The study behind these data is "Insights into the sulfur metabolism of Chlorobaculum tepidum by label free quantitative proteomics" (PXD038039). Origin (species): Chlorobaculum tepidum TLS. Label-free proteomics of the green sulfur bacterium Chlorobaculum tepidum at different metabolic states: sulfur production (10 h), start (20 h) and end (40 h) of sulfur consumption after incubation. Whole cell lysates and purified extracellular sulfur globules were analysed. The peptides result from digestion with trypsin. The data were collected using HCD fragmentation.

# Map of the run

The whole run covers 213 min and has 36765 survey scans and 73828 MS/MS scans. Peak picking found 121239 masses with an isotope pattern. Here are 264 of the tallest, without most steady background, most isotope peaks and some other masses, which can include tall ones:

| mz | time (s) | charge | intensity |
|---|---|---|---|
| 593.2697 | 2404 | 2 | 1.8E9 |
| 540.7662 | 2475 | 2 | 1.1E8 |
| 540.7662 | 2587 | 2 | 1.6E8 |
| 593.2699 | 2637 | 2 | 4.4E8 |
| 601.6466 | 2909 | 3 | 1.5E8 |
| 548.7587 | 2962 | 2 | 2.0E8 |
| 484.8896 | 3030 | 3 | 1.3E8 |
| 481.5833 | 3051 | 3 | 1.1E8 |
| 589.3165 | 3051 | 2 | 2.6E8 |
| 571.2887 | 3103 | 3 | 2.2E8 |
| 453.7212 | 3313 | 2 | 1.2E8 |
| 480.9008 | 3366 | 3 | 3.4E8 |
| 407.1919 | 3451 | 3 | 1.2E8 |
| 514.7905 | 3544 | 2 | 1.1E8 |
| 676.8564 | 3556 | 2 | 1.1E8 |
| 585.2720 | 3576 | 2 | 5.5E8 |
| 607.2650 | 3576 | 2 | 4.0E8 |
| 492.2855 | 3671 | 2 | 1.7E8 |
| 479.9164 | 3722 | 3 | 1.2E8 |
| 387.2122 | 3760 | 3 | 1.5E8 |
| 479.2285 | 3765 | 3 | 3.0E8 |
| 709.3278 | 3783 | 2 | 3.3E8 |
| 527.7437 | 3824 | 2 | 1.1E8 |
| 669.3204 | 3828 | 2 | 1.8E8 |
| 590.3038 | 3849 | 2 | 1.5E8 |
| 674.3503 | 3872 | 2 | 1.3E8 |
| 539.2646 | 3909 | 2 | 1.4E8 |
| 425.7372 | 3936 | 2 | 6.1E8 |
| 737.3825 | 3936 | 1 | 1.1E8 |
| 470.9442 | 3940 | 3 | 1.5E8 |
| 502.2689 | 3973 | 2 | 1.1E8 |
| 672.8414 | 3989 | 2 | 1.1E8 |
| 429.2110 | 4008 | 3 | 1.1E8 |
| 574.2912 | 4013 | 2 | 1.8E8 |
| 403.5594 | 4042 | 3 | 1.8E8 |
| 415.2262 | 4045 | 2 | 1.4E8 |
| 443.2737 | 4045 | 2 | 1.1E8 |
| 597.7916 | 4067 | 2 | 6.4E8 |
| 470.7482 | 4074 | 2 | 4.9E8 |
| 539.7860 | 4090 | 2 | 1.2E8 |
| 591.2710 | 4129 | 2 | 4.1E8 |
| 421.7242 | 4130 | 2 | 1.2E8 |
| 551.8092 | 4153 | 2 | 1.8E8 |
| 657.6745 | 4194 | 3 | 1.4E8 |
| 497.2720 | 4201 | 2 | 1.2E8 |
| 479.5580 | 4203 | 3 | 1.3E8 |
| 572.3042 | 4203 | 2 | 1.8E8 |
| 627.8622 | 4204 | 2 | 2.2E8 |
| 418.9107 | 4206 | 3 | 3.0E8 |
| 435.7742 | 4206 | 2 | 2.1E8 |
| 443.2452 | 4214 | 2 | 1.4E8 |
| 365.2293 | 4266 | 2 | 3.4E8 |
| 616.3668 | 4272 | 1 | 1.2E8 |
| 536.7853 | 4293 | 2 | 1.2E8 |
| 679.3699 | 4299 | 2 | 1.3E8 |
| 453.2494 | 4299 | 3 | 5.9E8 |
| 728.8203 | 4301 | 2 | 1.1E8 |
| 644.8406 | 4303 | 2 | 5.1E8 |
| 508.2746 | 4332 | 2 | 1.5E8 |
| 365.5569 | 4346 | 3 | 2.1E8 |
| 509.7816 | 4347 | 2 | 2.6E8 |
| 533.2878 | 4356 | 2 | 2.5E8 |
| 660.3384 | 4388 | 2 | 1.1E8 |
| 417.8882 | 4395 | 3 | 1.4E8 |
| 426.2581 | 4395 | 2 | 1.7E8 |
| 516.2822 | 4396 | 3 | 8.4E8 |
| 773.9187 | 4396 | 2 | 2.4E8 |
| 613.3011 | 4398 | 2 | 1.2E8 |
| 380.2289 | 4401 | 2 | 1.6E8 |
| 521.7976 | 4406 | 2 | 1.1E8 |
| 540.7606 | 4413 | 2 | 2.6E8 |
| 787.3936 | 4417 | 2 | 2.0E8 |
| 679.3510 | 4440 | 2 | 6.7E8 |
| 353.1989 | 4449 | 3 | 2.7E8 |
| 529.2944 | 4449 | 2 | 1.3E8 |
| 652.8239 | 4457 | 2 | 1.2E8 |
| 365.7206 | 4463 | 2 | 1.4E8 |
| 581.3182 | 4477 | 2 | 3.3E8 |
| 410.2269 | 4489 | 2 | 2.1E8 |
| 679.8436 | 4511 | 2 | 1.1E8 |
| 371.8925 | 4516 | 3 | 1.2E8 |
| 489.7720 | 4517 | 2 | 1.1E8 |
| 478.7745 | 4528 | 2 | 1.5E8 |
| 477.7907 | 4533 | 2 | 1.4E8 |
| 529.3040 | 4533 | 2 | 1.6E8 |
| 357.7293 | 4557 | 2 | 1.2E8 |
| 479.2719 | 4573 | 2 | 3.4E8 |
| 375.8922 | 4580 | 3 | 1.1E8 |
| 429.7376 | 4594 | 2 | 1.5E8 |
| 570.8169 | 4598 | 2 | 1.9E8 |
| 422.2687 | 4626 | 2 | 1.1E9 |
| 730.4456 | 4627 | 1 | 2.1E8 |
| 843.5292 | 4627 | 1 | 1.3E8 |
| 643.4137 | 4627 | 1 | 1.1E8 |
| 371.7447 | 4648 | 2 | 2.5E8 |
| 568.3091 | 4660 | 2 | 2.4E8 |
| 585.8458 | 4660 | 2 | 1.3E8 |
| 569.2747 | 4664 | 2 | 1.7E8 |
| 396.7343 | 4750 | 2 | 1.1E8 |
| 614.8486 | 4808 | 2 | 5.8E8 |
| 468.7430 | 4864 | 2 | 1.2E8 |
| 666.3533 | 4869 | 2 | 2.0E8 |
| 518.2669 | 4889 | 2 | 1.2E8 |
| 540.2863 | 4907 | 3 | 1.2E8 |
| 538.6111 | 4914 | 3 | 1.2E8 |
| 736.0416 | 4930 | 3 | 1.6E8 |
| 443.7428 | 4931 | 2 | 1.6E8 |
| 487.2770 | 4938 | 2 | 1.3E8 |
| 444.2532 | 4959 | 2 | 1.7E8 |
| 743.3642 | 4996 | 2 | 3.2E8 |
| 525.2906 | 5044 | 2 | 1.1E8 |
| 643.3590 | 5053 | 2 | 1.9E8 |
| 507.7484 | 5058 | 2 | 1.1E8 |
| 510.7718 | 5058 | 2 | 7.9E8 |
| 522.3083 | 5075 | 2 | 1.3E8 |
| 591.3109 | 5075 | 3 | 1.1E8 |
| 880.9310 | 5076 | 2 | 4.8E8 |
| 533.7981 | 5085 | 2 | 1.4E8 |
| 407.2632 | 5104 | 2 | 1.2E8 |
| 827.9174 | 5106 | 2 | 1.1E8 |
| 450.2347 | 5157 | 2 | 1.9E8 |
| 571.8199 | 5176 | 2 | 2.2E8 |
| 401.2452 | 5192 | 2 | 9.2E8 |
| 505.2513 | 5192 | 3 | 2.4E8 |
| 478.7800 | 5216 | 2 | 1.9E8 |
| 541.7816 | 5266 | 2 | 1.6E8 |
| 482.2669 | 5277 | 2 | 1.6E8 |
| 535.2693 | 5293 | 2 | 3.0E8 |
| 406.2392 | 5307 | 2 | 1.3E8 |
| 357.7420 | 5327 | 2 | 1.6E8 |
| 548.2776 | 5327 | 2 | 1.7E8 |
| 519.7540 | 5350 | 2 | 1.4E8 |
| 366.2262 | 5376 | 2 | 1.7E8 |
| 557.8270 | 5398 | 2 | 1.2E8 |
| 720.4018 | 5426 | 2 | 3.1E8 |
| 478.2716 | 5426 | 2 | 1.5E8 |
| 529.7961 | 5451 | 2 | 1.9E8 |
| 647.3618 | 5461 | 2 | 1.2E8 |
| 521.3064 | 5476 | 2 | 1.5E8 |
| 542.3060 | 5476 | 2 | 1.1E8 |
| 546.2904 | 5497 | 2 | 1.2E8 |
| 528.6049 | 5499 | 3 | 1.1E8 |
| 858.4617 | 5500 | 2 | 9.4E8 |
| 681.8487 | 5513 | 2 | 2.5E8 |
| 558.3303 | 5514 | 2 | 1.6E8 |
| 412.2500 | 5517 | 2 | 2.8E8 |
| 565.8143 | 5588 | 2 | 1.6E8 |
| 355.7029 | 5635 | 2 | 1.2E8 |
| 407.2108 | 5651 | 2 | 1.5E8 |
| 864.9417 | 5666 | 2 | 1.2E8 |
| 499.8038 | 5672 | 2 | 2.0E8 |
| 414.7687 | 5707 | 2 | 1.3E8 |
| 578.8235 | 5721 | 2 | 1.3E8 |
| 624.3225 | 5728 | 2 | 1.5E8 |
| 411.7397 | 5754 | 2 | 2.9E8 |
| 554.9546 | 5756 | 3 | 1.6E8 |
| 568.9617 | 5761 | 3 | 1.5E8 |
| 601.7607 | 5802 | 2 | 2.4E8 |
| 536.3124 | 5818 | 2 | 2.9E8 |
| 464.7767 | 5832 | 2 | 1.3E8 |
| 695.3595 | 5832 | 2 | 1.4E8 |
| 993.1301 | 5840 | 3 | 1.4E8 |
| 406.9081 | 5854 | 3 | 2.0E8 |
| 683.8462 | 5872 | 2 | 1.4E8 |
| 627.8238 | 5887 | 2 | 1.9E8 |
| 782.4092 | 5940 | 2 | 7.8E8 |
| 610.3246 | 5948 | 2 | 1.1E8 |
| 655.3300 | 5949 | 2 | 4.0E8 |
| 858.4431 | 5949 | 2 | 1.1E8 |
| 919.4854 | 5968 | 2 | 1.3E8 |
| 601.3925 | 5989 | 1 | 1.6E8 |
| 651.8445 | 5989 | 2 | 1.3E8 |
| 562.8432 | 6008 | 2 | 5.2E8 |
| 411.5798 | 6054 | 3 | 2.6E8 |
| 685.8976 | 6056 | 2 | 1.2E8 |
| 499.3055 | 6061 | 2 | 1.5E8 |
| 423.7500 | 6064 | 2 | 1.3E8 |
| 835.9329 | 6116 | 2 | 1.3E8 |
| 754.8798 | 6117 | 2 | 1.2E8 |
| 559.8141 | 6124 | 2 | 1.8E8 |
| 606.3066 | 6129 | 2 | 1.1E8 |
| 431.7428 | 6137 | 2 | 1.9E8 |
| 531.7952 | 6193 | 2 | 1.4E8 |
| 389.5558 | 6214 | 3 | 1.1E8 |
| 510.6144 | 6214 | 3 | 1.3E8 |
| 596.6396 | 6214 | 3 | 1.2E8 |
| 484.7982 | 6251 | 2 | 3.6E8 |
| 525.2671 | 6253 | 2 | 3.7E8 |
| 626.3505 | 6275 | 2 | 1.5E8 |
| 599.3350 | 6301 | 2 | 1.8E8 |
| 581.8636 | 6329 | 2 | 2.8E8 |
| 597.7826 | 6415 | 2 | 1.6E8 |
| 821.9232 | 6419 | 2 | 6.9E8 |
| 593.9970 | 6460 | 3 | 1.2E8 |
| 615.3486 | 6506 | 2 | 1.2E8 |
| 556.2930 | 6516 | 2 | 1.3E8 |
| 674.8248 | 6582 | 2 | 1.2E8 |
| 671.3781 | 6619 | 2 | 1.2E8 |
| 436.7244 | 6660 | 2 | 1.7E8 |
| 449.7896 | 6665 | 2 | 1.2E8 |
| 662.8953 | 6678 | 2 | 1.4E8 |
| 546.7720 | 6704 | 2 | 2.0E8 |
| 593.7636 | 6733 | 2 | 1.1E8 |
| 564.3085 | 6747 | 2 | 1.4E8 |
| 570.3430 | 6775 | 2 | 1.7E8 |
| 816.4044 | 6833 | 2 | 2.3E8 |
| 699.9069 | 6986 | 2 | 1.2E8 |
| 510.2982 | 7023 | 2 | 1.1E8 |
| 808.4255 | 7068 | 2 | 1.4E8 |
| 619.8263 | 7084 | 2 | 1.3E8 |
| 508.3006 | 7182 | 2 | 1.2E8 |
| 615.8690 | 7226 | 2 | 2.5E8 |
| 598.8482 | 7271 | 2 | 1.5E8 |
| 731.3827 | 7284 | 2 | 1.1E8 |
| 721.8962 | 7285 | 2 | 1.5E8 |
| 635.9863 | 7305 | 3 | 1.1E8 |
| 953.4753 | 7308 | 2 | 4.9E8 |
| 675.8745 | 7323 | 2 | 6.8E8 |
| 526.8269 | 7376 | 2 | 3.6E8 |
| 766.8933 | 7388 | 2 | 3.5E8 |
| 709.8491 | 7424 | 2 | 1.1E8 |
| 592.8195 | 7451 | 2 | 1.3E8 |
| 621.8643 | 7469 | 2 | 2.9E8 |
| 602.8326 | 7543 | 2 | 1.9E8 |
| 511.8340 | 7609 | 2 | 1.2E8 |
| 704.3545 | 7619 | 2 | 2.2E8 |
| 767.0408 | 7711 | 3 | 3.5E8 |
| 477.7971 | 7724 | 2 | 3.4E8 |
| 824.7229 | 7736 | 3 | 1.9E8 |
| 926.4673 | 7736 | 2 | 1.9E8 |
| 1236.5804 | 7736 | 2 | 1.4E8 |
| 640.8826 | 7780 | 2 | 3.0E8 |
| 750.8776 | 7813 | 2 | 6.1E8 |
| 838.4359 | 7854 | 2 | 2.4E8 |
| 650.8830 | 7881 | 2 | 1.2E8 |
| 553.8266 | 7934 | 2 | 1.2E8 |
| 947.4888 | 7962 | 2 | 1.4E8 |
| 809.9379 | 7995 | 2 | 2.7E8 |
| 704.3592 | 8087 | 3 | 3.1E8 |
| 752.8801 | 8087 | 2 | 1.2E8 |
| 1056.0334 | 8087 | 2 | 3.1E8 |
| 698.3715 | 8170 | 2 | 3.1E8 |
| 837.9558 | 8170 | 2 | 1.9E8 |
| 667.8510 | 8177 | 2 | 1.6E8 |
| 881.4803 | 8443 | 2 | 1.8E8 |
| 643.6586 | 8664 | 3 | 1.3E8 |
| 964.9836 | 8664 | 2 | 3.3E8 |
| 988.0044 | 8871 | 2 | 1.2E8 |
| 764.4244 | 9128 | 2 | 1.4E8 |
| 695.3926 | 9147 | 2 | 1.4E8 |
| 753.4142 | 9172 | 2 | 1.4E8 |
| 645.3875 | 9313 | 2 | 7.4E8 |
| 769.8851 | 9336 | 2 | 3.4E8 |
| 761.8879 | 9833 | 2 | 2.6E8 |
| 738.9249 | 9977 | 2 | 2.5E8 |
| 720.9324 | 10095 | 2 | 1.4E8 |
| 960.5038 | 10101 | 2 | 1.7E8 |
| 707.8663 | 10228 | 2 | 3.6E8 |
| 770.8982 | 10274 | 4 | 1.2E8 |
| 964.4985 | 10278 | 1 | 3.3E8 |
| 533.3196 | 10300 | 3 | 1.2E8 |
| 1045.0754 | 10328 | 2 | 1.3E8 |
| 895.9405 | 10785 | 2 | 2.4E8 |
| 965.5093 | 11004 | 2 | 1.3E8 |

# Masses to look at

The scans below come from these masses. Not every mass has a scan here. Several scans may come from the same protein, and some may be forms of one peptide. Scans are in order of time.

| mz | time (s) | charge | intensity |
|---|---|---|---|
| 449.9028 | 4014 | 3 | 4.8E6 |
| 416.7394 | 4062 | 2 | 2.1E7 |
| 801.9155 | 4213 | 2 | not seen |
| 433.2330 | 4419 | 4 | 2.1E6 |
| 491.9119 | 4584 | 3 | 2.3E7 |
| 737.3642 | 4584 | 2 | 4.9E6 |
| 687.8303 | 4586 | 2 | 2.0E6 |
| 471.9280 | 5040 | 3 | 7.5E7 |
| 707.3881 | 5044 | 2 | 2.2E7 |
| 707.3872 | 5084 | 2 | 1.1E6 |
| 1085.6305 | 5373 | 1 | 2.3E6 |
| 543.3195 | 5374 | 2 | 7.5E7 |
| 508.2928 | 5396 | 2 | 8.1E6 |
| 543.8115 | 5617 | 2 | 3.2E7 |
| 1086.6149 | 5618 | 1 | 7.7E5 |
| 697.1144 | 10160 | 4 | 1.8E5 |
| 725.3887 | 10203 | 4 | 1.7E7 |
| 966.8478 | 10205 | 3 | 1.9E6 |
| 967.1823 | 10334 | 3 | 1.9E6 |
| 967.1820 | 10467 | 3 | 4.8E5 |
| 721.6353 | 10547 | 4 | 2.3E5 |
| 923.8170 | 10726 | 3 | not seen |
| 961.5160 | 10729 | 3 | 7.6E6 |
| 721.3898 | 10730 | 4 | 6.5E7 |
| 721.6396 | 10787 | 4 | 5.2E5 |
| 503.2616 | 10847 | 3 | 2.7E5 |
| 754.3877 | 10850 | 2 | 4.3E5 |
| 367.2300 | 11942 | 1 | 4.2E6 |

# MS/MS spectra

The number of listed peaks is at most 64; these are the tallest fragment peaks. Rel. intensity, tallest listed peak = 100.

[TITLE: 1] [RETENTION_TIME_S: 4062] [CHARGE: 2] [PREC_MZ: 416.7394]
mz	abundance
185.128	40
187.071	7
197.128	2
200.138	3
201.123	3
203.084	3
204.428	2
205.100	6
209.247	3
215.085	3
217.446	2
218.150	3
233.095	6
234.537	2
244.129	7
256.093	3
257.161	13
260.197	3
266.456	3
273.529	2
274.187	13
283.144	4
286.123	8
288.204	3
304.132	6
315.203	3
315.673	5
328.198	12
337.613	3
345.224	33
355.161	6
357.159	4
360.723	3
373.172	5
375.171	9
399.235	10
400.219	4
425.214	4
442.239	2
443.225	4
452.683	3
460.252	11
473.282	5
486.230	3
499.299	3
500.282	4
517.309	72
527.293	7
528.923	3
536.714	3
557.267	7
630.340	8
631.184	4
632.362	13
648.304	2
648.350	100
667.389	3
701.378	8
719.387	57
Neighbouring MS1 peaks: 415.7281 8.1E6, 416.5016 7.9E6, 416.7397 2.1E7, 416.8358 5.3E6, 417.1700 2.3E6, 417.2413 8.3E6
Interpreted peaks:
y2 +VR	274.187
y3 +A	345.224
y5 +TA	517.309
y6 +M	648.350
y7 +A	719.387
b2 +LA	185.128
y2-NH3	257.161
y3-NH3	328.198
y4-NH3	399.235
y5-H2O	499.299
y5-NH3	500.282
y6-H2O	630.340
y6-H2O++	315.673
y7-H2O	701.378
int(AM)	203.084
int(MT-CO)	205.100
int(MT-H2O)	215.085
int(MT)	233.095
int(TAA)	244.129
int(AMT-H2O)	286.123
int(AMT)	304.132
int(AMTA)	375.171
Putative peptide: LAMTAAVR - 0.99
From: fructose-bisphosphate aldolase (fbaA, Q8KDJ7)

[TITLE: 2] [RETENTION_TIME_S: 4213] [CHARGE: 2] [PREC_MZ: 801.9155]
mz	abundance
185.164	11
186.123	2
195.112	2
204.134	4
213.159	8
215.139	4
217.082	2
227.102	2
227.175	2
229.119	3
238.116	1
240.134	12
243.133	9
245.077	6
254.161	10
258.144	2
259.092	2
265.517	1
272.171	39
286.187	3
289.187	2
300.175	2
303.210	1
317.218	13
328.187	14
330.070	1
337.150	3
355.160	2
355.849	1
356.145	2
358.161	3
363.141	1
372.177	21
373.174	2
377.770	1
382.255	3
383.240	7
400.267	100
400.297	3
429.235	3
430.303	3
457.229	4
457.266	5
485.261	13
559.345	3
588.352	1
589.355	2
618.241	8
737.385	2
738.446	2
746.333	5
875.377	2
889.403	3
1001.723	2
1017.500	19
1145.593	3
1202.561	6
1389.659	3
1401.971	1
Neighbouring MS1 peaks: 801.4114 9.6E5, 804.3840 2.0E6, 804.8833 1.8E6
Interpreted peaks:
y2 +RK	303.210
y3 +P	400.267
y8	1017.500
y9 +K	1145.593
y11 +DE	1389.659
b2 +VL	213.159
b3 +D	328.187
b4 +E	457.229
b10	1202.561
y2-NH3	286.187
y3-H2O	382.255
y3-NH3	383.240
a2	185.164
a4	429.235
int(DE-CO)	217.082
int(PE)	227.102
int(LD)	229.119
int(EK-H2O)	240.134
int(DE)	245.077
int(PR)	254.161
int(EK)	258.144
int(EE)	259.092
int(DEK-H2O)	355.160
int(PEE)	356.145
int(LDE)	358.161
int(DEK)	373.174
int(PEEFD)	618.241
Putative peptide: VLDEKPEEFDPRK via the M+1 peak - 0.99
From: fructose-bisphosphate aldolase (fbaA, Q8KDJ7)

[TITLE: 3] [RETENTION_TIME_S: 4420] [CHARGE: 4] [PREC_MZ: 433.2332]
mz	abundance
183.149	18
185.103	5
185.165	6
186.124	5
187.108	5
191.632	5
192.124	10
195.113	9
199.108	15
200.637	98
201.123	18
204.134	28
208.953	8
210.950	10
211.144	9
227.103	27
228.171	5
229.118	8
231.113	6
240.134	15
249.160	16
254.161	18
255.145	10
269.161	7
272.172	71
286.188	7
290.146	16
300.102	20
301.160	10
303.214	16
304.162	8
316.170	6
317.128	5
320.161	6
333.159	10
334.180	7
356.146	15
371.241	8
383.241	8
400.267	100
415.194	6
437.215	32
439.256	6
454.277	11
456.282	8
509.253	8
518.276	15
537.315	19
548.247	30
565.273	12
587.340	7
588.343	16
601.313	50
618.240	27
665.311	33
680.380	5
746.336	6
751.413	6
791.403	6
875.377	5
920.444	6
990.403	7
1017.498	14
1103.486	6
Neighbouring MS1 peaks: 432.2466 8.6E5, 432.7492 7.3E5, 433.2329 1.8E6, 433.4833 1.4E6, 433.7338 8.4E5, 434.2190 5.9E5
Interpreted peaks:
y2 +RK	303.214
y3 +P	400.267
y3++	200.637
y6 +EFD	791.403
y7 +E	920.444
y8 +P	1017.498
y8++	509.253
b2 +KV	228.171
b4 +LD	456.282
y2-NH3	286.188
y3-NH3	383.241
y3-NH3++	192.124
b2-NH3	211.144
b4-NH3	439.256
int(PEE)	356.146
int(PEEFD)	618.240
Putative peptide: KVLDEKPEEFDPRK - 0.99
From: fructose-bisphosphate aldolase (fbaA, Q8KDJ7)

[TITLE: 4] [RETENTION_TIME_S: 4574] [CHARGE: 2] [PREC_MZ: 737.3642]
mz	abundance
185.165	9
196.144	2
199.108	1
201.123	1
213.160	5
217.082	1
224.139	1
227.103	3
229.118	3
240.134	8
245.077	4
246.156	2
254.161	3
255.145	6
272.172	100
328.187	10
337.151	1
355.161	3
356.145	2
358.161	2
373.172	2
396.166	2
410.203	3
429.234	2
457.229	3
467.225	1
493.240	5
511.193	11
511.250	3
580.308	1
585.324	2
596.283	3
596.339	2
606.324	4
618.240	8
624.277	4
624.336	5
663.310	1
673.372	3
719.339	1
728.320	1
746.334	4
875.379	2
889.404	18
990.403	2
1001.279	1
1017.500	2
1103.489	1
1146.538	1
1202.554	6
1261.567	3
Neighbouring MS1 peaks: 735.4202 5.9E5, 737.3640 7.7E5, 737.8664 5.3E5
Interpreted peaks:
y2 +PR	272.172
y5 +EFD	663.310
y7 +PE	889.404
y8 +K	1017.500
y9 +E	1146.538
y10 +D	1261.567
b2 +VL	213.160
b3 +D	328.187
b4 +E	457.229
b5 +K	585.324
b10	1202.554
y2-H2O	254.161
y2-NH3	255.145
a2	185.165
a4	429.234
int(PE-CO)	199.108
int(LD-CO)	201.123
int(DE-CO)	217.082
int(PE)	227.103
int(LD)	229.118
int(DE)	245.077
int(DEK-H2O)	355.161
int(PEE)	356.145
int(LDE)	358.161
int(DEK)	373.172
int(PEEFD)	618.240
Putative peptide: VLDEKPEEFDPR - 0.99
From: fructose-bisphosphate aldolase (fbaA, Q8KDJ7)

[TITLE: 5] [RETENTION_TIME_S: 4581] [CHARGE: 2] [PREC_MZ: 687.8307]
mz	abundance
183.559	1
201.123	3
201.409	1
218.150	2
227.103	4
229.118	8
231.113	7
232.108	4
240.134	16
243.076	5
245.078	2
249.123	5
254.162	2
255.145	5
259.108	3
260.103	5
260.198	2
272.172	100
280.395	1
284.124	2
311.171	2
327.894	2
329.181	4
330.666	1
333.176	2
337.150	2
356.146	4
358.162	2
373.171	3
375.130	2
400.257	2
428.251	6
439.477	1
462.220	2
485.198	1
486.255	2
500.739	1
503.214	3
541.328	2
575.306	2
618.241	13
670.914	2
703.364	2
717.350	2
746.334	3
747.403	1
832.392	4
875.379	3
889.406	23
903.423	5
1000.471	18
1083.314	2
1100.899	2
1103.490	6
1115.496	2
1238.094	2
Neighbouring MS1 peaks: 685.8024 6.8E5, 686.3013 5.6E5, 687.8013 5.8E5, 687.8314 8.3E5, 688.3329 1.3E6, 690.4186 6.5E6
Interpreted peaks:
y2 +PR	272.172
y7	889.406
b2 +LD	229.118
b3 +E	358.162
b4 +K	486.255
b9	1103.490
y2-H2O	254.162
y2-NH3	255.145
y8-NH3	1000.471
y8-NH3++	500.739
a2	201.123
int(PE)	227.103
int(DE)	245.078
int(PEE)	356.146
int(DEK)	373.171
int(PEEF)	503.214
int(PEEFD)	618.241
Putative peptide: LDEKPEEFDPR - 0.45
From: fructose-bisphosphate aldolase (fbaA, Q8KDJ7), if the peptide is right

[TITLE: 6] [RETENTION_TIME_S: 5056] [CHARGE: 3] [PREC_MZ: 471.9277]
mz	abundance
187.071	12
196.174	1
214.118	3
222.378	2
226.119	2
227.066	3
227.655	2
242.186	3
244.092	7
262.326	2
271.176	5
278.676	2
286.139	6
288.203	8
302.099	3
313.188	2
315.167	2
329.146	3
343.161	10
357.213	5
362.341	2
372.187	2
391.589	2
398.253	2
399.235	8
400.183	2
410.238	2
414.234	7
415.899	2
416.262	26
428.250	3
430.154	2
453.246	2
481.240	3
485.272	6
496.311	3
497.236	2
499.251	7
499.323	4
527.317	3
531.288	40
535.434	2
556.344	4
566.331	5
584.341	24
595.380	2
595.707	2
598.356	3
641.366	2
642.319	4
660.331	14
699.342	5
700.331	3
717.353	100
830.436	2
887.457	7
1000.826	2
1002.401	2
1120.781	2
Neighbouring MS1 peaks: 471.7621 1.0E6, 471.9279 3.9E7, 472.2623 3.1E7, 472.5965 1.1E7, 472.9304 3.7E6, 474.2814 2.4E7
Interpreted peaks:
y2 +LR	288.203
y3 +Q	416.262
y4 +D	531.288
y5 +E	660.331
y6 +G	717.353
y7 +I	830.436
y8 +G	887.457
b2 +LK	242.186
b3 +D	357.213
b4 +A	428.250
b5 +V	527.317
b6 +G	584.341
y2-NH3	271.176
y3-H2O	398.253
y3-NH3	399.235
y5-H2O	642.319
y6-H2O	699.342
y6-NH3	700.331
b4-H2O	410.238
b6-H2O	566.331
a5	499.323
a6	556.344
int(DA)	187.071
int(DQ)	244.092
int(DAV)	286.139
int(GED)	302.099
int(KDA)	315.167
int(DAVG)	343.161
int(KDAV)	414.234
int(GEDQ)	430.154
Putative peptide: LKDAVGIGEDQLR - 0.99
From: fructose-bisphosphate aldolase (fbaA, Q8KDJ7)

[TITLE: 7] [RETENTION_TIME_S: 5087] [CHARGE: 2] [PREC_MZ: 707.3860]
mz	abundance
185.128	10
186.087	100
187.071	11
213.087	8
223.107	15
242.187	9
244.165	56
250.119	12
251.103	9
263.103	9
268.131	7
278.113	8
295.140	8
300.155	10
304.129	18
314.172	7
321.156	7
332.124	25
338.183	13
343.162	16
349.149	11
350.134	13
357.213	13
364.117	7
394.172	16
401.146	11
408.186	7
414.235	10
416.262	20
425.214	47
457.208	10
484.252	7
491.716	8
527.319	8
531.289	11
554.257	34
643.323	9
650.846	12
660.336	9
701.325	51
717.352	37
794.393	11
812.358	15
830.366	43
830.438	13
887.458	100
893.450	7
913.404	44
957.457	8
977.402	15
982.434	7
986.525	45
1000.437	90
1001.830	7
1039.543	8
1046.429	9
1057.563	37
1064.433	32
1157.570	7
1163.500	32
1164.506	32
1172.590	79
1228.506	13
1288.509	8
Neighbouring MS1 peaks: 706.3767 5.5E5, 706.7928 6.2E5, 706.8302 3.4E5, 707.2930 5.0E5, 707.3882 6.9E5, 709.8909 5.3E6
The same neutral mass as scan 6, in a different charge state. Shared peaks include scan 6's b3, b5, y3, y4, y5, y6, y7 and y8.
Interpreted peaks:
y3 +QLR	416.262
y4 +D	531.289
y5 +E	660.336
y6 +G	717.352
y7 +I	830.438
y8 +G	887.458
y9 +V	986.525
y10 +A	1057.563
y11 +D	1172.590
y12++ +K	650.846
b2 +LK	242.187
b3 +D	357.213
b5 +AV	527.319
int(IGE)	300.155
int(DAVG)	343.162
int(KDAV)	414.235
Putative peptide: LKDAVGIGEDQLR - 0.99
From: fructose-bisphosphate aldolase (fbaA, Q8KDJ7)
Another precursor seems to contribute: ANYSM[+15.9949]EFESYR/2 at m/z 706.79, with b2 186.087, y2 338.183, b3 349.149, y3 425.214, y4 554.257, y5 701.325, y6 830.366, y7 977.402, y8 1064.433

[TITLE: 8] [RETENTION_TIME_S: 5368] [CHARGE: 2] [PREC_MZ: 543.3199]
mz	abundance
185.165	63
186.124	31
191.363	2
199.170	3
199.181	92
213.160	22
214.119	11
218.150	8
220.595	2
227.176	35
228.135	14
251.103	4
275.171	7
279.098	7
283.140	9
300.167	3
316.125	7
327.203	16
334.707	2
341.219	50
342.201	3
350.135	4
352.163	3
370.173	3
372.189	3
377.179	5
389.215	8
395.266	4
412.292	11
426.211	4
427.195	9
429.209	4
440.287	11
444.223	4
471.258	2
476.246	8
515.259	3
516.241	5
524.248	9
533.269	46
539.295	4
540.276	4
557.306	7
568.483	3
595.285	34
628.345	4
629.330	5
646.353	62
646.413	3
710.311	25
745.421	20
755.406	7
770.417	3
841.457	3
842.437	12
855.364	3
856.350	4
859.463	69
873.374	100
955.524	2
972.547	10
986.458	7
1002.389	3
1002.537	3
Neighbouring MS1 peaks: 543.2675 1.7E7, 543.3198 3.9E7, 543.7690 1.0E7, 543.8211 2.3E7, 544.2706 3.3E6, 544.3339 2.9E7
Interpreted peaks:
y2 +KA	218.150
y3 +G	275.171
y4 +N	389.215
y5 +S	476.246
y6 +G	533.269
y7 +L	646.353
y8 +V	745.421
y9 +N	859.463
y10 +I	972.547
b2 +II	227.176
b3 +N	341.219
b4 +V	440.287
y4-NH3	372.189
y6-H2O	515.259
y6-NH3	516.241
y7-H2O	628.345
y7-NH3	629.330
y9-H2O	841.457
y9-NH3	842.437
y10-NH3	955.524
a2	199.181
a4	412.292
int(VL-CO)	185.165
int(GK)	186.124
int(VL)	213.160
int(NV)	214.119
int(IN)	228.135
int(NGK)	300.167
int(GSNG)	316.125
int(INV)	327.203
Putative peptide: IINVLGSNGKA - 0.99
From: fructose-bisphosphate aldolase (fbaA, Q8KDJ7)

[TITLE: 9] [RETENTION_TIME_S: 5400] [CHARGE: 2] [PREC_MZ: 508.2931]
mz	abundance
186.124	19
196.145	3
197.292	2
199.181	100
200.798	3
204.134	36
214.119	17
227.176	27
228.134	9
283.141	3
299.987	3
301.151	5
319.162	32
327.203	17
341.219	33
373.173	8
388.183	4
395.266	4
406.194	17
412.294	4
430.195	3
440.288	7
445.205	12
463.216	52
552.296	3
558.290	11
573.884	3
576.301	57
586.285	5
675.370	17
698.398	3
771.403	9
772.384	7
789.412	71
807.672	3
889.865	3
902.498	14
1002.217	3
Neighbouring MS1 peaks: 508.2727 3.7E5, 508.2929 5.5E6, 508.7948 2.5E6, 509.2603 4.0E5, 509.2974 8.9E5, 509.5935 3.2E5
Compared with scan 8, the neutral mass is about 70.05 Da lighter. The peaks in common include scan 8's b2, b3 and b4. Shifted by that mass: that scan's y4 to 319.162 (y3 here), y5 to 406.194 (y4 here), y6 to 463.216 (y5 here), y7 to 576.301 (y6 here), y8 to 675.370 (y7 here).
Interpreted peaks:
y2 +GK	204.134
y3 +N[+0.9840]	319.162
y4 +S	406.194
y5 +G	463.216
y6 +L	576.301
y7 +V	675.370
y8 +N	789.412
y9 +I	902.498
b2 +II	227.176
b3 +N	341.219
b4 +V	440.288
y2-H2O	186.124
y3-H2O	301.151
y4-H2O	388.183
y5-H2O	445.205
y6-H2O	558.290
y8-H2O	771.403
y8-NH3	772.384
a2	199.181
a4	412.294
int(NV)	214.119
int(IN)	228.134
int(INV)	327.203
int(LGSN[+0.9840])	373.173
Putative peptide: IINVLGSN[+0.9840]GK - 0.99
From: fructose-bisphosphate aldolase (fbaA, Q8KDJ7)

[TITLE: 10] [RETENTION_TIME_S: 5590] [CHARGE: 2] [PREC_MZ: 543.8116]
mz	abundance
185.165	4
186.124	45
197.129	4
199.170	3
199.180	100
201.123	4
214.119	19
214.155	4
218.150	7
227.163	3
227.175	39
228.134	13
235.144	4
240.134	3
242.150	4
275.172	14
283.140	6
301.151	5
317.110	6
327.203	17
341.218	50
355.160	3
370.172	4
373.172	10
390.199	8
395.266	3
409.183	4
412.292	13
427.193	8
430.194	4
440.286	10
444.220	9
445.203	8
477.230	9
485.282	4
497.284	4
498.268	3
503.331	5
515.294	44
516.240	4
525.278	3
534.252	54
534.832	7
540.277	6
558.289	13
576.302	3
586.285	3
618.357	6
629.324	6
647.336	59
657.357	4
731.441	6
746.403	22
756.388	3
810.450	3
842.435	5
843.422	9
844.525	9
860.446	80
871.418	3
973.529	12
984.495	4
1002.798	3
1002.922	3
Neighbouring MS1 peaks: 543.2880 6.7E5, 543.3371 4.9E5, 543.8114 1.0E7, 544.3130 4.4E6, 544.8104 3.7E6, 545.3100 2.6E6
Relative to scan 8, the neutral mass is about 0.98 Da heavier. Recurring here: scan 8's b2, b3, b4, y2 and y3. Shifted by that mass: scan 8's y4 to 390.199, y5 to 477.230, y6 to 534.252, y7 to 647.336, y8 to 746.403.
Interpreted peaks:
y2 +KA	218.150
y3 +G	275.172
y4 +N[+0.9840]	390.199
y5 +S	477.230
y6 +G	534.252
y7 +L	647.336
y8 +V	746.403
y9 +N	860.446
y10 +I	973.529
b2 +II	227.175
b3 +N	341.218
b4 +V	440.286
y2-NH3	201.123
y4-NH3	373.172
y6-H2O	516.240
y7-H2O	629.324
y9-H2O	842.435
y9-NH3	843.422
a2	199.180
a4	412.292
int(GK)	186.124
int(NV)	214.119
int(IN)	228.134
int(N[+0.9840]GK)	301.151
int(GSN[+0.9840]G)	317.110
int(INV)	327.203
Putative peptide: IINVLGSN[+0.9840]GKA - 0.99
From: fructose-bisphosphate aldolase (fbaA, Q8KDJ7)

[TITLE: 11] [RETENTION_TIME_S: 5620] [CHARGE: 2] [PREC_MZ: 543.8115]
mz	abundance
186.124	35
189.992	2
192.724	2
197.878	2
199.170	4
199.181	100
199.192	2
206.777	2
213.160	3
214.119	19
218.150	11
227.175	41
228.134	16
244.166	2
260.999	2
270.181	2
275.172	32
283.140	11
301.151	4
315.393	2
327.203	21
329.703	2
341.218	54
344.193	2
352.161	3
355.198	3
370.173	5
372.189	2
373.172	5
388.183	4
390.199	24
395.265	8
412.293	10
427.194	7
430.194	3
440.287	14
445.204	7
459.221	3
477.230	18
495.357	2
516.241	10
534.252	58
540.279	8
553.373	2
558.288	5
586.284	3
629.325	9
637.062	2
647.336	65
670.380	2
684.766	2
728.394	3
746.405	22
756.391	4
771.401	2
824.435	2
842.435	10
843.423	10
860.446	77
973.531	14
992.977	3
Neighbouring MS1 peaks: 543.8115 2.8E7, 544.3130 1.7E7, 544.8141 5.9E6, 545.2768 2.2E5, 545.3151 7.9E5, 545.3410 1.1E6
Same precursor as scan 10. The peaks in common include that scan's y3, y4, y5, y6, y7, y8, y9 and y10.
Interpreted peaks:
y2 +KA	218.150
y3 +G	275.172
y4 +N[+0.9840]	390.199
y5 +S	477.230
y6 +G	534.252
y7 +L	647.336
y8 +V	746.405
y9 +N	860.446
y10 +I	973.531
b2 +II	227.175
b3 +N	341.218
b4 +V	440.287
b5 +L	553.373
y4-H2O	372.189
y4-NH3	373.172
y5-H2O	459.221
y6-H2O	516.241
y7-H2O	629.325
y8-H2O	728.394
y9-H2O	842.435
y9-NH3	843.423
a2	199.181
a4	412.293
int(GK)	186.124
int(VL)	213.160
int(NV)	214.119
int(IN)	228.134
int(VLG)	270.181
int(N[+0.9840]GK)	301.151
int(INV)	327.203
int(SN[+0.9840]GK)	388.183
Putative peptide: IINVLGSN[+0.9840]GKA - 0.99
From: fructose-bisphosphate aldolase (fbaA, Q8KDJ7)

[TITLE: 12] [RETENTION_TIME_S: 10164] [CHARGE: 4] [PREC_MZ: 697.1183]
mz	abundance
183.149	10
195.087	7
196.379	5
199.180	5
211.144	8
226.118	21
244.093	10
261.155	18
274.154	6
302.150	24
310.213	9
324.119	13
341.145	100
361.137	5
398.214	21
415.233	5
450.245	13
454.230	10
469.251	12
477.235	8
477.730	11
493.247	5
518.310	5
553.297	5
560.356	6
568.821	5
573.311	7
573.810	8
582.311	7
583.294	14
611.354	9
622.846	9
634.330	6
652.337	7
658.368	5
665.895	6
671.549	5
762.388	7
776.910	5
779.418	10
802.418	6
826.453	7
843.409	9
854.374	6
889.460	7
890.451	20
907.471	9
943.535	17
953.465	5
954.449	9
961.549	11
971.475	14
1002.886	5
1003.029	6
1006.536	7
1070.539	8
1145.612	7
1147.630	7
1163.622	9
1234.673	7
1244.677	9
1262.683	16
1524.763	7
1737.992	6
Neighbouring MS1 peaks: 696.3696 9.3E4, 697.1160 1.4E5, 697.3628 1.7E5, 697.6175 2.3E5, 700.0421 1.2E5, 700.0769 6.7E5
Interpreted peaks:
y3 +GGK	261.155
y4 +H	398.214
y5 +A	469.251
y6 +N	583.294
y8 +M[+15.9949]I	843.409
y9 +Q	971.475
y10 +V	1070.539
y14++	762.388
b3 +PGF	302.150
b6 +PIV	611.354
b12	1163.622
b12++	582.311
b13 +V	1262.683
y8-CH4SO	779.418
y9-CH4SO	907.471
y9-NH3	954.449
y9-NH3++	477.730
y10-CH4SO	1006.536
b12-H2O	1145.612
b12-H2O++	573.311
b13-H2O	1244.677
b13-H2O++	622.846
a3	274.154
int(PIV)	310.213
int(PQD)	341.145
int(GFPI)	415.233
int(PQDL)	454.230
int(PQDLV)	553.297
int(PIVLH)	560.356
b12-H2O++ M+1	573.810
Putative peptide: PGFPIVLHGASSVPQDLVQM[+15.9949]INAHGGK - 0.90
From: fructose-bisphosphate aldolase (fbaA, Q8KDJ7)

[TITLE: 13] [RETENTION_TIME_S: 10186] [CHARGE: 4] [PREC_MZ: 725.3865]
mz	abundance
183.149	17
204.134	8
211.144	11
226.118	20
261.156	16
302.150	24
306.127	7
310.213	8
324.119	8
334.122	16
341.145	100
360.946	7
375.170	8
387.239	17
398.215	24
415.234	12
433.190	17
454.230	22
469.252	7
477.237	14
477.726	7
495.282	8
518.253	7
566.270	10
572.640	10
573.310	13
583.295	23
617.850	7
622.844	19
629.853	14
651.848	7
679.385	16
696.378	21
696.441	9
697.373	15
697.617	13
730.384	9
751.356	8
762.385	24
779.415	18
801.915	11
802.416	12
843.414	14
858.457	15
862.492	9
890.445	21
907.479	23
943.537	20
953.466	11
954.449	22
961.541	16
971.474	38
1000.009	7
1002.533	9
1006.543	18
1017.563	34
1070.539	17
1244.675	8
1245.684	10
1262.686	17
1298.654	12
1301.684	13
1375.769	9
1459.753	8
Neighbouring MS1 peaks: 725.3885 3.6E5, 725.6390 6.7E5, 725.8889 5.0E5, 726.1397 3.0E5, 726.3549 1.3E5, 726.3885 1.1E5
Against scan 12, the neutral mass is about 113.07 Da heavier. Shared peaks include that scan's y3, y4, y5, y6, y8, y9, y10 and y14++. Shifted by that mass: scan 12's b3 to 415.234 (b4 here), b13 to 1375.769 (b14 here).
Interpreted peaks:
y2 +GK	204.134
y3 +G	261.156
y4 +H	398.215
y5 +A	469.252
y6 +N	583.295
y7 +I	696.378
y8 +M[+15.9949]	843.414
y9 +Q	971.474
y10 +V	1070.539
y12 +DL	1298.654
y14++ +PQ	762.385
b2 +IP	211.144
b4 +GF	415.234
b14	1375.769
b17++ +PQD	858.457
y6-NH3	566.270
y8-CH4SO	779.415
y9-CH4SO	907.479
y9-NH3	954.449
y9-NH3++	477.726
y10-CH4SO	1006.543
y14-CH4SO++	730.384
y17-NH3++	890.445
b13-H2O++	629.853
b14-H2O++	679.385
a2	183.149
a4	387.239
int(PGF)	302.150
int(PIV)	310.213
int(PQD)	341.145
int(VQM[+15.9949])	375.170
int(PQDL)	454.230
Putative peptide: IPGFPIVLHGASSVPQDLVQM[+15.9949]INAHGGK - 0.99
From: fructose-bisphosphate aldolase (fbaA, Q8KDJ7)

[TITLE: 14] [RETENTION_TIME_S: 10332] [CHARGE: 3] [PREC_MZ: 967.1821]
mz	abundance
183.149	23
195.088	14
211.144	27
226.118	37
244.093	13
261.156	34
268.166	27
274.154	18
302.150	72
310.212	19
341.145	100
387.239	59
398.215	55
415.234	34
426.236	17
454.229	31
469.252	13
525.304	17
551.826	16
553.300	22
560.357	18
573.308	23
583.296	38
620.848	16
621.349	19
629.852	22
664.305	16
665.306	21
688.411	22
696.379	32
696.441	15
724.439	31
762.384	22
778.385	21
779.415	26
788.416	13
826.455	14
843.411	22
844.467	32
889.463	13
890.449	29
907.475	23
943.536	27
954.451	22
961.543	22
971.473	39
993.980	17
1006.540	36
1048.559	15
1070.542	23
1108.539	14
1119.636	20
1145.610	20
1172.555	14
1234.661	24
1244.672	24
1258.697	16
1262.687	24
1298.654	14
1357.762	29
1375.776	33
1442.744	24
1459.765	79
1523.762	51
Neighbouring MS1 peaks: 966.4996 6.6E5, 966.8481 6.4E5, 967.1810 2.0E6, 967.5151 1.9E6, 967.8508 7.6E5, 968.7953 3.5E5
Interpreted peaks:
y3 +GGK	261.156
y4 +H	398.215
y5 +A	469.252
y6 +N	583.296
y7 +I	696.379
y8 +M[+15.9949]	843.411
y9 +Q	971.473
y10 +V	1070.542
y12 +DL	1298.654
y14 +PQ	1523.762
y14++	762.384
b2 +IP	211.144
b3 +G	268.166
b4 +F	415.234
b7 +PIV	724.439
b11++	551.826
b14 +SSV	1375.776
y8-CH4SO	779.415
y9-CH4SO	907.475
y9-NH3	954.451
y10-CH4SO	1006.540
y12-CH4SO	1234.661
y14-CH4SO	1459.765
b13-H2O	1258.697
b13-H2O++	629.852
b14-H2O	1357.762
a2	183.149
a4	387.239
a7	696.441
int(PGF)	302.150
int(PIV)	310.212
int(PQD)	341.145
int(PQDL)	454.229
int(PQDLV)	553.300
int(PIVLH)	560.357
Putative peptide: IPGFPIVLHGASSVPQDLVQM[+15.9949]INAHGGK via the M+1 peak - 0.99
From: fructose-bisphosphate aldolase (fbaA, Q8KDJ7)

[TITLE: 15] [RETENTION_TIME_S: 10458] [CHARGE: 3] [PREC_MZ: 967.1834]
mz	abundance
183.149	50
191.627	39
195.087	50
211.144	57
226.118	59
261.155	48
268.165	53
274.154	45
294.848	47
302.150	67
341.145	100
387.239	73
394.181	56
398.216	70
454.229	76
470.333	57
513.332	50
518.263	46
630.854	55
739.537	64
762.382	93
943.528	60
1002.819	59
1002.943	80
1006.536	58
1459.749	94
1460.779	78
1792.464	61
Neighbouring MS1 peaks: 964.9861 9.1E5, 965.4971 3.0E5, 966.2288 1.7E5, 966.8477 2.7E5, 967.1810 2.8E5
Interpreted peaks:
y3 +GGK	261.155
y4 +H	398.216
y14++	762.382
b2 +IP	211.144
b3 +G	268.165
y10-CH4SO	1006.536
a2	183.149
int(PGF)	302.150
int(PQD)	341.145
int(PQDL)	454.229
Putative peptide: IPGFPIVLHGASSVPQDLVQM[+15.9949]INAHGGK via the M+1 peak - 0.60
From: fructose-bisphosphate aldolase (fbaA, Q8KDJ7), if the peptide is right

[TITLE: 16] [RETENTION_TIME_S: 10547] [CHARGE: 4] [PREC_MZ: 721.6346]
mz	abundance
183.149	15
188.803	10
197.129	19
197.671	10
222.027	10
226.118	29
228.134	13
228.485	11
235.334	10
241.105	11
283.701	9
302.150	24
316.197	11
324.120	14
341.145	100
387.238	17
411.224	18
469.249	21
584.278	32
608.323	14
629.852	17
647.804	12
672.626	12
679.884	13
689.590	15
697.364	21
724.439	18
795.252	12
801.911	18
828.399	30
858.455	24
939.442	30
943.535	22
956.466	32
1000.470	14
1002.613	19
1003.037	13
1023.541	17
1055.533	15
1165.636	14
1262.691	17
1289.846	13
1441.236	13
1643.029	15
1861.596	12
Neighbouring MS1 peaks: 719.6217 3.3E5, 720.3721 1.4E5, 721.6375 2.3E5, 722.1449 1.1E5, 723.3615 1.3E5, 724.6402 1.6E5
Against scan 13, the neutral mass is about 15.01 Da lighter. Recurring here: that scan's b17++ and y5. Moved by the same mass: that scan's y8 to 828.399, y9 to 956.466, y10 to 1055.533.
Interpreted peaks:
y5	469.249
y6 +N[+0.9840]	584.278
y7 +I	697.364
y8 +M	828.399
y9 +Q	956.466
y10 +V	1055.533
b7	724.439
b17++	858.455
y9-NH3	939.442
b13-H2O++	629.852
a2	183.149
int(PGF)	302.150
int(PQD)	341.145
Putative peptide: IPGFPIVLHGASSVPQDLVQMIN[+0.9840]AHGGK - 0.85
From: fructose-bisphosphate aldolase (fbaA, Q8KDJ7)

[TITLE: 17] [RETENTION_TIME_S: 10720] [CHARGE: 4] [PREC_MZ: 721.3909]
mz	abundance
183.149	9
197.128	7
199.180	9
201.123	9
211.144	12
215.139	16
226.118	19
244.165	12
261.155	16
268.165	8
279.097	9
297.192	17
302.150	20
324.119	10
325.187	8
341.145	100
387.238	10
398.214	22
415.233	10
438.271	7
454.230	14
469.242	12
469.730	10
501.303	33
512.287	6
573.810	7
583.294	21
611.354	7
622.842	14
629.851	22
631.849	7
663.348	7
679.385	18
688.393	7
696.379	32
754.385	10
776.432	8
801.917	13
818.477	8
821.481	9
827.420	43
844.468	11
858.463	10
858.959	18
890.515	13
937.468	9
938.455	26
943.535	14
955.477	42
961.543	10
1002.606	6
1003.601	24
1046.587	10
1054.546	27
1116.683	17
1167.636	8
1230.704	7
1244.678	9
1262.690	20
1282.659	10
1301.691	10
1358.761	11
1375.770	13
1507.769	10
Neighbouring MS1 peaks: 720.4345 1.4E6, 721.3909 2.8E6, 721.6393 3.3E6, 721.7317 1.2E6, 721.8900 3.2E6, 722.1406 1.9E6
Compared with scan 16, this peptide measures about 0.97 Da lighter. The peaks in common include that scan's b17++. Shifted by that mass: scan 16's y6 to 583.294, y7 to 696.379, y8 to 827.420, y9 to 955.477, y10 to 1054.546.
Interpreted peaks:
y3 +GGK	261.155
y4 +H	398.214
y6 +NA	583.294
y7 +I	696.379
y8 +M	827.420
y9 +Q	955.477
y10 +V	1054.546
y11 +L	1167.636
y12 +D	1282.659
y14 +PQ	1507.769
y14++	754.385
b2 +IP	211.144
b3 +G	268.165
b4 +F	415.233
b5 +P	512.287
b14	1375.770
b14++	688.393
b17++ +PQD	858.463
y9-NH3	938.455
y9-NH3++	469.730
b13-H2O++	629.851
b14-H2O++	679.385
a2	183.149
a4	387.238
int(VP)	197.128
int(PQ)	226.118
int(PGF)	302.150
int(PQD)	341.145
int(PQDL)	454.230
int(PGFPIV)	611.354
b17++ M+1	858.959
Putative peptide: IPGFPIVLHGASSVPQDLVQMINAHGGK - 0.99
From: fructose-bisphosphate aldolase (fbaA, Q8KDJ7)
Another precursor seems to contribute: GPGLIILIPYIDR/2 at m/z 720.44, with b4 325.187, b5 438.271, y5 663.348, y6 776.432

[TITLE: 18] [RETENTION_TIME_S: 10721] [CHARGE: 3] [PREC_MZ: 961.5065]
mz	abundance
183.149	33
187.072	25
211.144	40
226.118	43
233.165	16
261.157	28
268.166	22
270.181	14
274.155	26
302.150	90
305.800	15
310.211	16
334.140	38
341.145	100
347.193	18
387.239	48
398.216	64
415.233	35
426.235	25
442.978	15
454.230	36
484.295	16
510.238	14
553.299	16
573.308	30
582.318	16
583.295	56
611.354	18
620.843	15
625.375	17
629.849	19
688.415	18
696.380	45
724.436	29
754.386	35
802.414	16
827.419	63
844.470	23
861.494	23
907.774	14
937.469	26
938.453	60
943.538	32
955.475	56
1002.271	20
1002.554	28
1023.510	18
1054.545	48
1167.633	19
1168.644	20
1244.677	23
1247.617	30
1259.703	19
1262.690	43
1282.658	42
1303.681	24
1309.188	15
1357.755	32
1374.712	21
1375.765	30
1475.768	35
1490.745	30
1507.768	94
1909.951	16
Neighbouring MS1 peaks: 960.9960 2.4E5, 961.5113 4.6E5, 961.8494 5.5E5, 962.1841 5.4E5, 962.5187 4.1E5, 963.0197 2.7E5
Same neutral mass as scan 17, at another charge and at about the same time. The peaks in common include that scan's y7, y8, y9, y10, y11, y12, y14 and y14++.
Interpreted peaks:
y3 +GGK	261.157
y4 +H	398.216
y6 +NA	583.295
y7 +I	696.380
y8 +M	827.419
y9 +Q	955.475
y10 +V	1054.545
y11 +L	1167.633
y12 +D	1282.658
y14 +PQ	1507.768
y14++	754.386
y20++	1023.510
b2 +IP	211.144
b3 +G	268.166
b4 +F	415.233
b6 +PI	625.375
b7 +V	724.436
b14	1375.765
y9-NH3	938.453
y14-NH3	1490.745
b13-H2O++	629.849
b14-H2O	1357.755
a2	183.149
a4	387.239
int(PQ)	226.118
int(PGF)	302.150
int(PIV)	310.211
int(PQD)	341.145
int(PQDL)	454.230
int(PQDLV)	553.299
int(PGFPIV)	611.354
y11 M+1	1168.644
Putative peptide: IPGFPIVLHGASSVPQDLVQMINAHGGK - 0.90
From: fructose-bisphosphate aldolase (fbaA, Q8KDJ7)

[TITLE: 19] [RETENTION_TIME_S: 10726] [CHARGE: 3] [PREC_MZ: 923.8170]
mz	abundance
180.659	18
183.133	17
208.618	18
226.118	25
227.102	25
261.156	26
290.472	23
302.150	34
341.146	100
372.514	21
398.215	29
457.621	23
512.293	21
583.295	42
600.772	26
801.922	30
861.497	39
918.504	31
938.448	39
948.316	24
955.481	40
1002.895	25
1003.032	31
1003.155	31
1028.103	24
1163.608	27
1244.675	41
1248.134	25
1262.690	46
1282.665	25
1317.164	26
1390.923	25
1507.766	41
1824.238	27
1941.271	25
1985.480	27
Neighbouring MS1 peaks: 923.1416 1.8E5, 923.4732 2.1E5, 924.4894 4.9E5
Compared with scan 12, this peptide measures about 16.01 Da lighter. The peaks in common include that scan's b3, b12, b13, y3, y4 and y6. Moved by the same mass: that scan's y9 to 955.481.
Interpreted peaks:
y3 +GGK	261.156
y4 +H	398.215
y6 +NA	583.295
y9 +QMI	955.481
y12 +DLV	1282.665
y14 +PQ	1507.766
b3 +PGF	302.150
b5 +PI	512.293
b8 +VLH	861.497
b12	1163.608
b13 +V	1262.690
b16++ +PQD	801.922
y9-NH3	938.448
b13-H2O	1244.675
int(PQ)	226.118
int(PQD)	341.146
Putative peptide: PGFPIVLHGASSVPQDLVQMINAHGGK - 0.90
From: fructose-bisphosphate aldolase (fbaA, Q8KDJ7)

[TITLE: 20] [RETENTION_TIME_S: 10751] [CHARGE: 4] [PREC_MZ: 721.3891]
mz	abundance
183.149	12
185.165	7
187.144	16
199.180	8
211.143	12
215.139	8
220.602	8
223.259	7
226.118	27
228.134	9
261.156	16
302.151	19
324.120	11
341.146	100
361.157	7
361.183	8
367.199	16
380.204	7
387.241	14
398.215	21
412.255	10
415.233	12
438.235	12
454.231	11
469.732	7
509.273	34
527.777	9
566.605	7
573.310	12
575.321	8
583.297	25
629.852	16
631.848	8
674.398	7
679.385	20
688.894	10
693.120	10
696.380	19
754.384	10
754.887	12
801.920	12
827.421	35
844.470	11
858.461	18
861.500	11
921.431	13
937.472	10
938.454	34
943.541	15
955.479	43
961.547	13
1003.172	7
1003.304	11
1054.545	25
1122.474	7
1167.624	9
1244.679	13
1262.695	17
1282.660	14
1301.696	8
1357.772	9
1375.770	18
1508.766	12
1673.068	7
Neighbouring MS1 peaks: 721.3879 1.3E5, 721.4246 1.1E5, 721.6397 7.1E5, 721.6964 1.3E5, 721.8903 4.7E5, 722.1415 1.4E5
The same precursor as scan 17. Shared peaks include that scan's y6, y7, y8, y9, y10, y11, y12 and y14++.
Interpreted peaks:
y3 +GGK	261.156
y4 +H	398.215
y6 +NA	583.297
y7 +I	696.380
y8 +M	827.421
y9 +Q	955.479
y10 +V	1054.545
y10++	527.777
y11 +L	1167.624
y12 +D	1282.660
y14++ +PQ	754.384
y27++++	693.120
b2 +IP	211.143
b4 +GF	415.233
b14	1375.770
b17++ +PQD	858.461
y4-H2O	380.204
y9-NH3	938.454
y9-NH3++	469.732
b13-H2O++	629.852
b14-H2O	1357.772
b14-H2O++	679.385
a2	183.149
a4	387.241
int(PGF)	302.151
int(PQD)	341.146
int(PQDL)	454.231
y14++ M+1	754.887
Putative peptide: IPGFPIVLHGASSVPQDLVQMINAHGGK - 0.90
From: fructose-bisphosphate aldolase (fbaA, Q8KDJ7)

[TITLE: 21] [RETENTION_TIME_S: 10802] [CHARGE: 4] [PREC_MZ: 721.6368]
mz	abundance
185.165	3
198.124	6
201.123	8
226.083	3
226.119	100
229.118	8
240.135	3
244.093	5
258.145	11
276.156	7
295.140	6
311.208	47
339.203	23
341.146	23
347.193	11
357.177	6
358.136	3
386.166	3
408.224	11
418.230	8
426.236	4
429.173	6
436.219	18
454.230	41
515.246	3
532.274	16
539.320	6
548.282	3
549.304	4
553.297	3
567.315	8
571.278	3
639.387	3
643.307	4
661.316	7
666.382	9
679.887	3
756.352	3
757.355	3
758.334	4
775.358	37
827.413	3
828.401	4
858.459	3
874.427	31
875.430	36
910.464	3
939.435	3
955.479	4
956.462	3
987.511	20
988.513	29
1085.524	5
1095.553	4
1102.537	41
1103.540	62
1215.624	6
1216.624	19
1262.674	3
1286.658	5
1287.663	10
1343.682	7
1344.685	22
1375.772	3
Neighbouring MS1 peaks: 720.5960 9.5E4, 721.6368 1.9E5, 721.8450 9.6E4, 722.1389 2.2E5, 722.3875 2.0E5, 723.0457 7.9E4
Interpreted peaks: none
Putative peptide: not identified

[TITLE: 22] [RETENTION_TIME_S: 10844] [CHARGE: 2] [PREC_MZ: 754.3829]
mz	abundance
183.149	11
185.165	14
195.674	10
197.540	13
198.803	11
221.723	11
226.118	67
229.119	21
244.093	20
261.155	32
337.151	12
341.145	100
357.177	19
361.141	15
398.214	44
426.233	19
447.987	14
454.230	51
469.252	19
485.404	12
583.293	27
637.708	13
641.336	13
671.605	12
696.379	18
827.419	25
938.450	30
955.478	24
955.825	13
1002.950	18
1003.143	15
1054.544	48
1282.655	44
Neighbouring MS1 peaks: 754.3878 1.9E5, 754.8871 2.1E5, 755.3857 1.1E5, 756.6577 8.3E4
Compared with scan 19, this peptide measures about 1261.68 Da lighter. Shared peaks include that scan's y3, y4, y6, y9 and y12.
Interpreted peaks:
y3 +GGK	261.155
y4 +H	398.214
y5 +A	469.252
y6 +N	583.293
y7 +I	696.379
y8 +M	827.419
y9 +Q	955.478
y10 +V	1054.544
y12 +DL	1282.655
b2 +PQ	226.118
b3 +D	341.145
b4 +L	454.230
y9-NH3	938.450
a4	426.233
int(DL)	229.119
int(QD)	244.093
int(QDL)	357.177
Putative peptide: PQDLVQMINAHGGK - 0.90
From: fructose-bisphosphate aldolase (fbaA, Q8KDJ7)

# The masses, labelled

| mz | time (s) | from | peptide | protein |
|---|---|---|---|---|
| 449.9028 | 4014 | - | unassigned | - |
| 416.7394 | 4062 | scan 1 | LAMTAAVR | fbaA |
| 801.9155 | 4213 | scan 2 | VLDEKPEEFDPRK via the M+1 peak | fbaA |
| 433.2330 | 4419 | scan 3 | KVLDEKPEEFDPRK | fbaA |
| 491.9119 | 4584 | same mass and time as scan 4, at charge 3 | VLDEKPEEFDPR | fbaA |
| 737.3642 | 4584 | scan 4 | VLDEKPEEFDPR | fbaA |
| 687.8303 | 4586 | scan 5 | LDEKPEEFDPR (only a guess) | fbaA, if the peptide is right |
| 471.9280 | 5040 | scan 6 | LKDAVGIGEDQLR | fbaA |
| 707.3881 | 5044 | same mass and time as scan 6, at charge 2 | LKDAVGIGEDQLR | fbaA |
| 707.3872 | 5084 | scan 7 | LKDAVGIGEDQLR | fbaA |
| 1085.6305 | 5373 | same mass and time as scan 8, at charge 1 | IINVLGSNGKA | fbaA |
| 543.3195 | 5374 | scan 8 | IINVLGSNGKA | fbaA |
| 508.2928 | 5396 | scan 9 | IINVLGSN[+0.9840]GK | fbaA |
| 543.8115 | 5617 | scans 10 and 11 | IINVLGSN[+0.9840]GKA | fbaA |
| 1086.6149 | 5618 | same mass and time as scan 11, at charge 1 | IINVLGSN[+0.9840]GKA | fbaA |
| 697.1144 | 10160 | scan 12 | PGFPIVLHGASSVPQDLVQM[+15.9949]INAHGGK | fbaA |
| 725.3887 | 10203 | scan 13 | IPGFPIVLHGASSVPQDLVQM[+15.9949]INAHGGK | fbaA |
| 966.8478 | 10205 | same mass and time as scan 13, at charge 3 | IPGFPIVLHGASSVPQDLVQM[+15.9949]INAHGGK | fbaA |
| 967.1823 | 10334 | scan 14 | IPGFPIVLHGASSVPQDLVQM[+15.9949]INAHGGK via the M+1 peak | fbaA |
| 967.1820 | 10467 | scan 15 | IPGFPIVLHGASSVPQDLVQM[+15.9949]INAHGGK via the M+1 peak (uncertain) | fbaA, if the peptide is right |
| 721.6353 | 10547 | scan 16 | IPGFPIVLHGASSVPQDLVQMIN[+0.9840]AHGGK | fbaA |
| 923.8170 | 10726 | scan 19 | PGFPIVLHGASSVPQDLVQMINAHGGK | fbaA |
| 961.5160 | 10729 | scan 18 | IPGFPIVLHGASSVPQDLVQMINAHGGK | fbaA |
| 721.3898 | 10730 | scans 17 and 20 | IPGFPIVLHGASSVPQDLVQMINAHGGK | fbaA |
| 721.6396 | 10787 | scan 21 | unassigned | - |
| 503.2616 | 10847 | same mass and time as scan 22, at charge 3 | PQDLVQMINAHGGK | fbaA |
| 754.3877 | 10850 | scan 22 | PQDLVQMINAHGGK | fbaA |
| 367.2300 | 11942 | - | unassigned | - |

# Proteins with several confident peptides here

- Scans 1, 2, 3, 4, 6, 7, 8, 9, 10, 11, 12, 13, 14, 16, 17, 18, 19, 20 and 22: 10 peptides of fructose-bisphosphate aldolase (fbaA, Q8KDJ7). These scans cover residues 217-257, 275-296 and 313-323 of its 323 residues. Scans 5 and 15 may belong here too.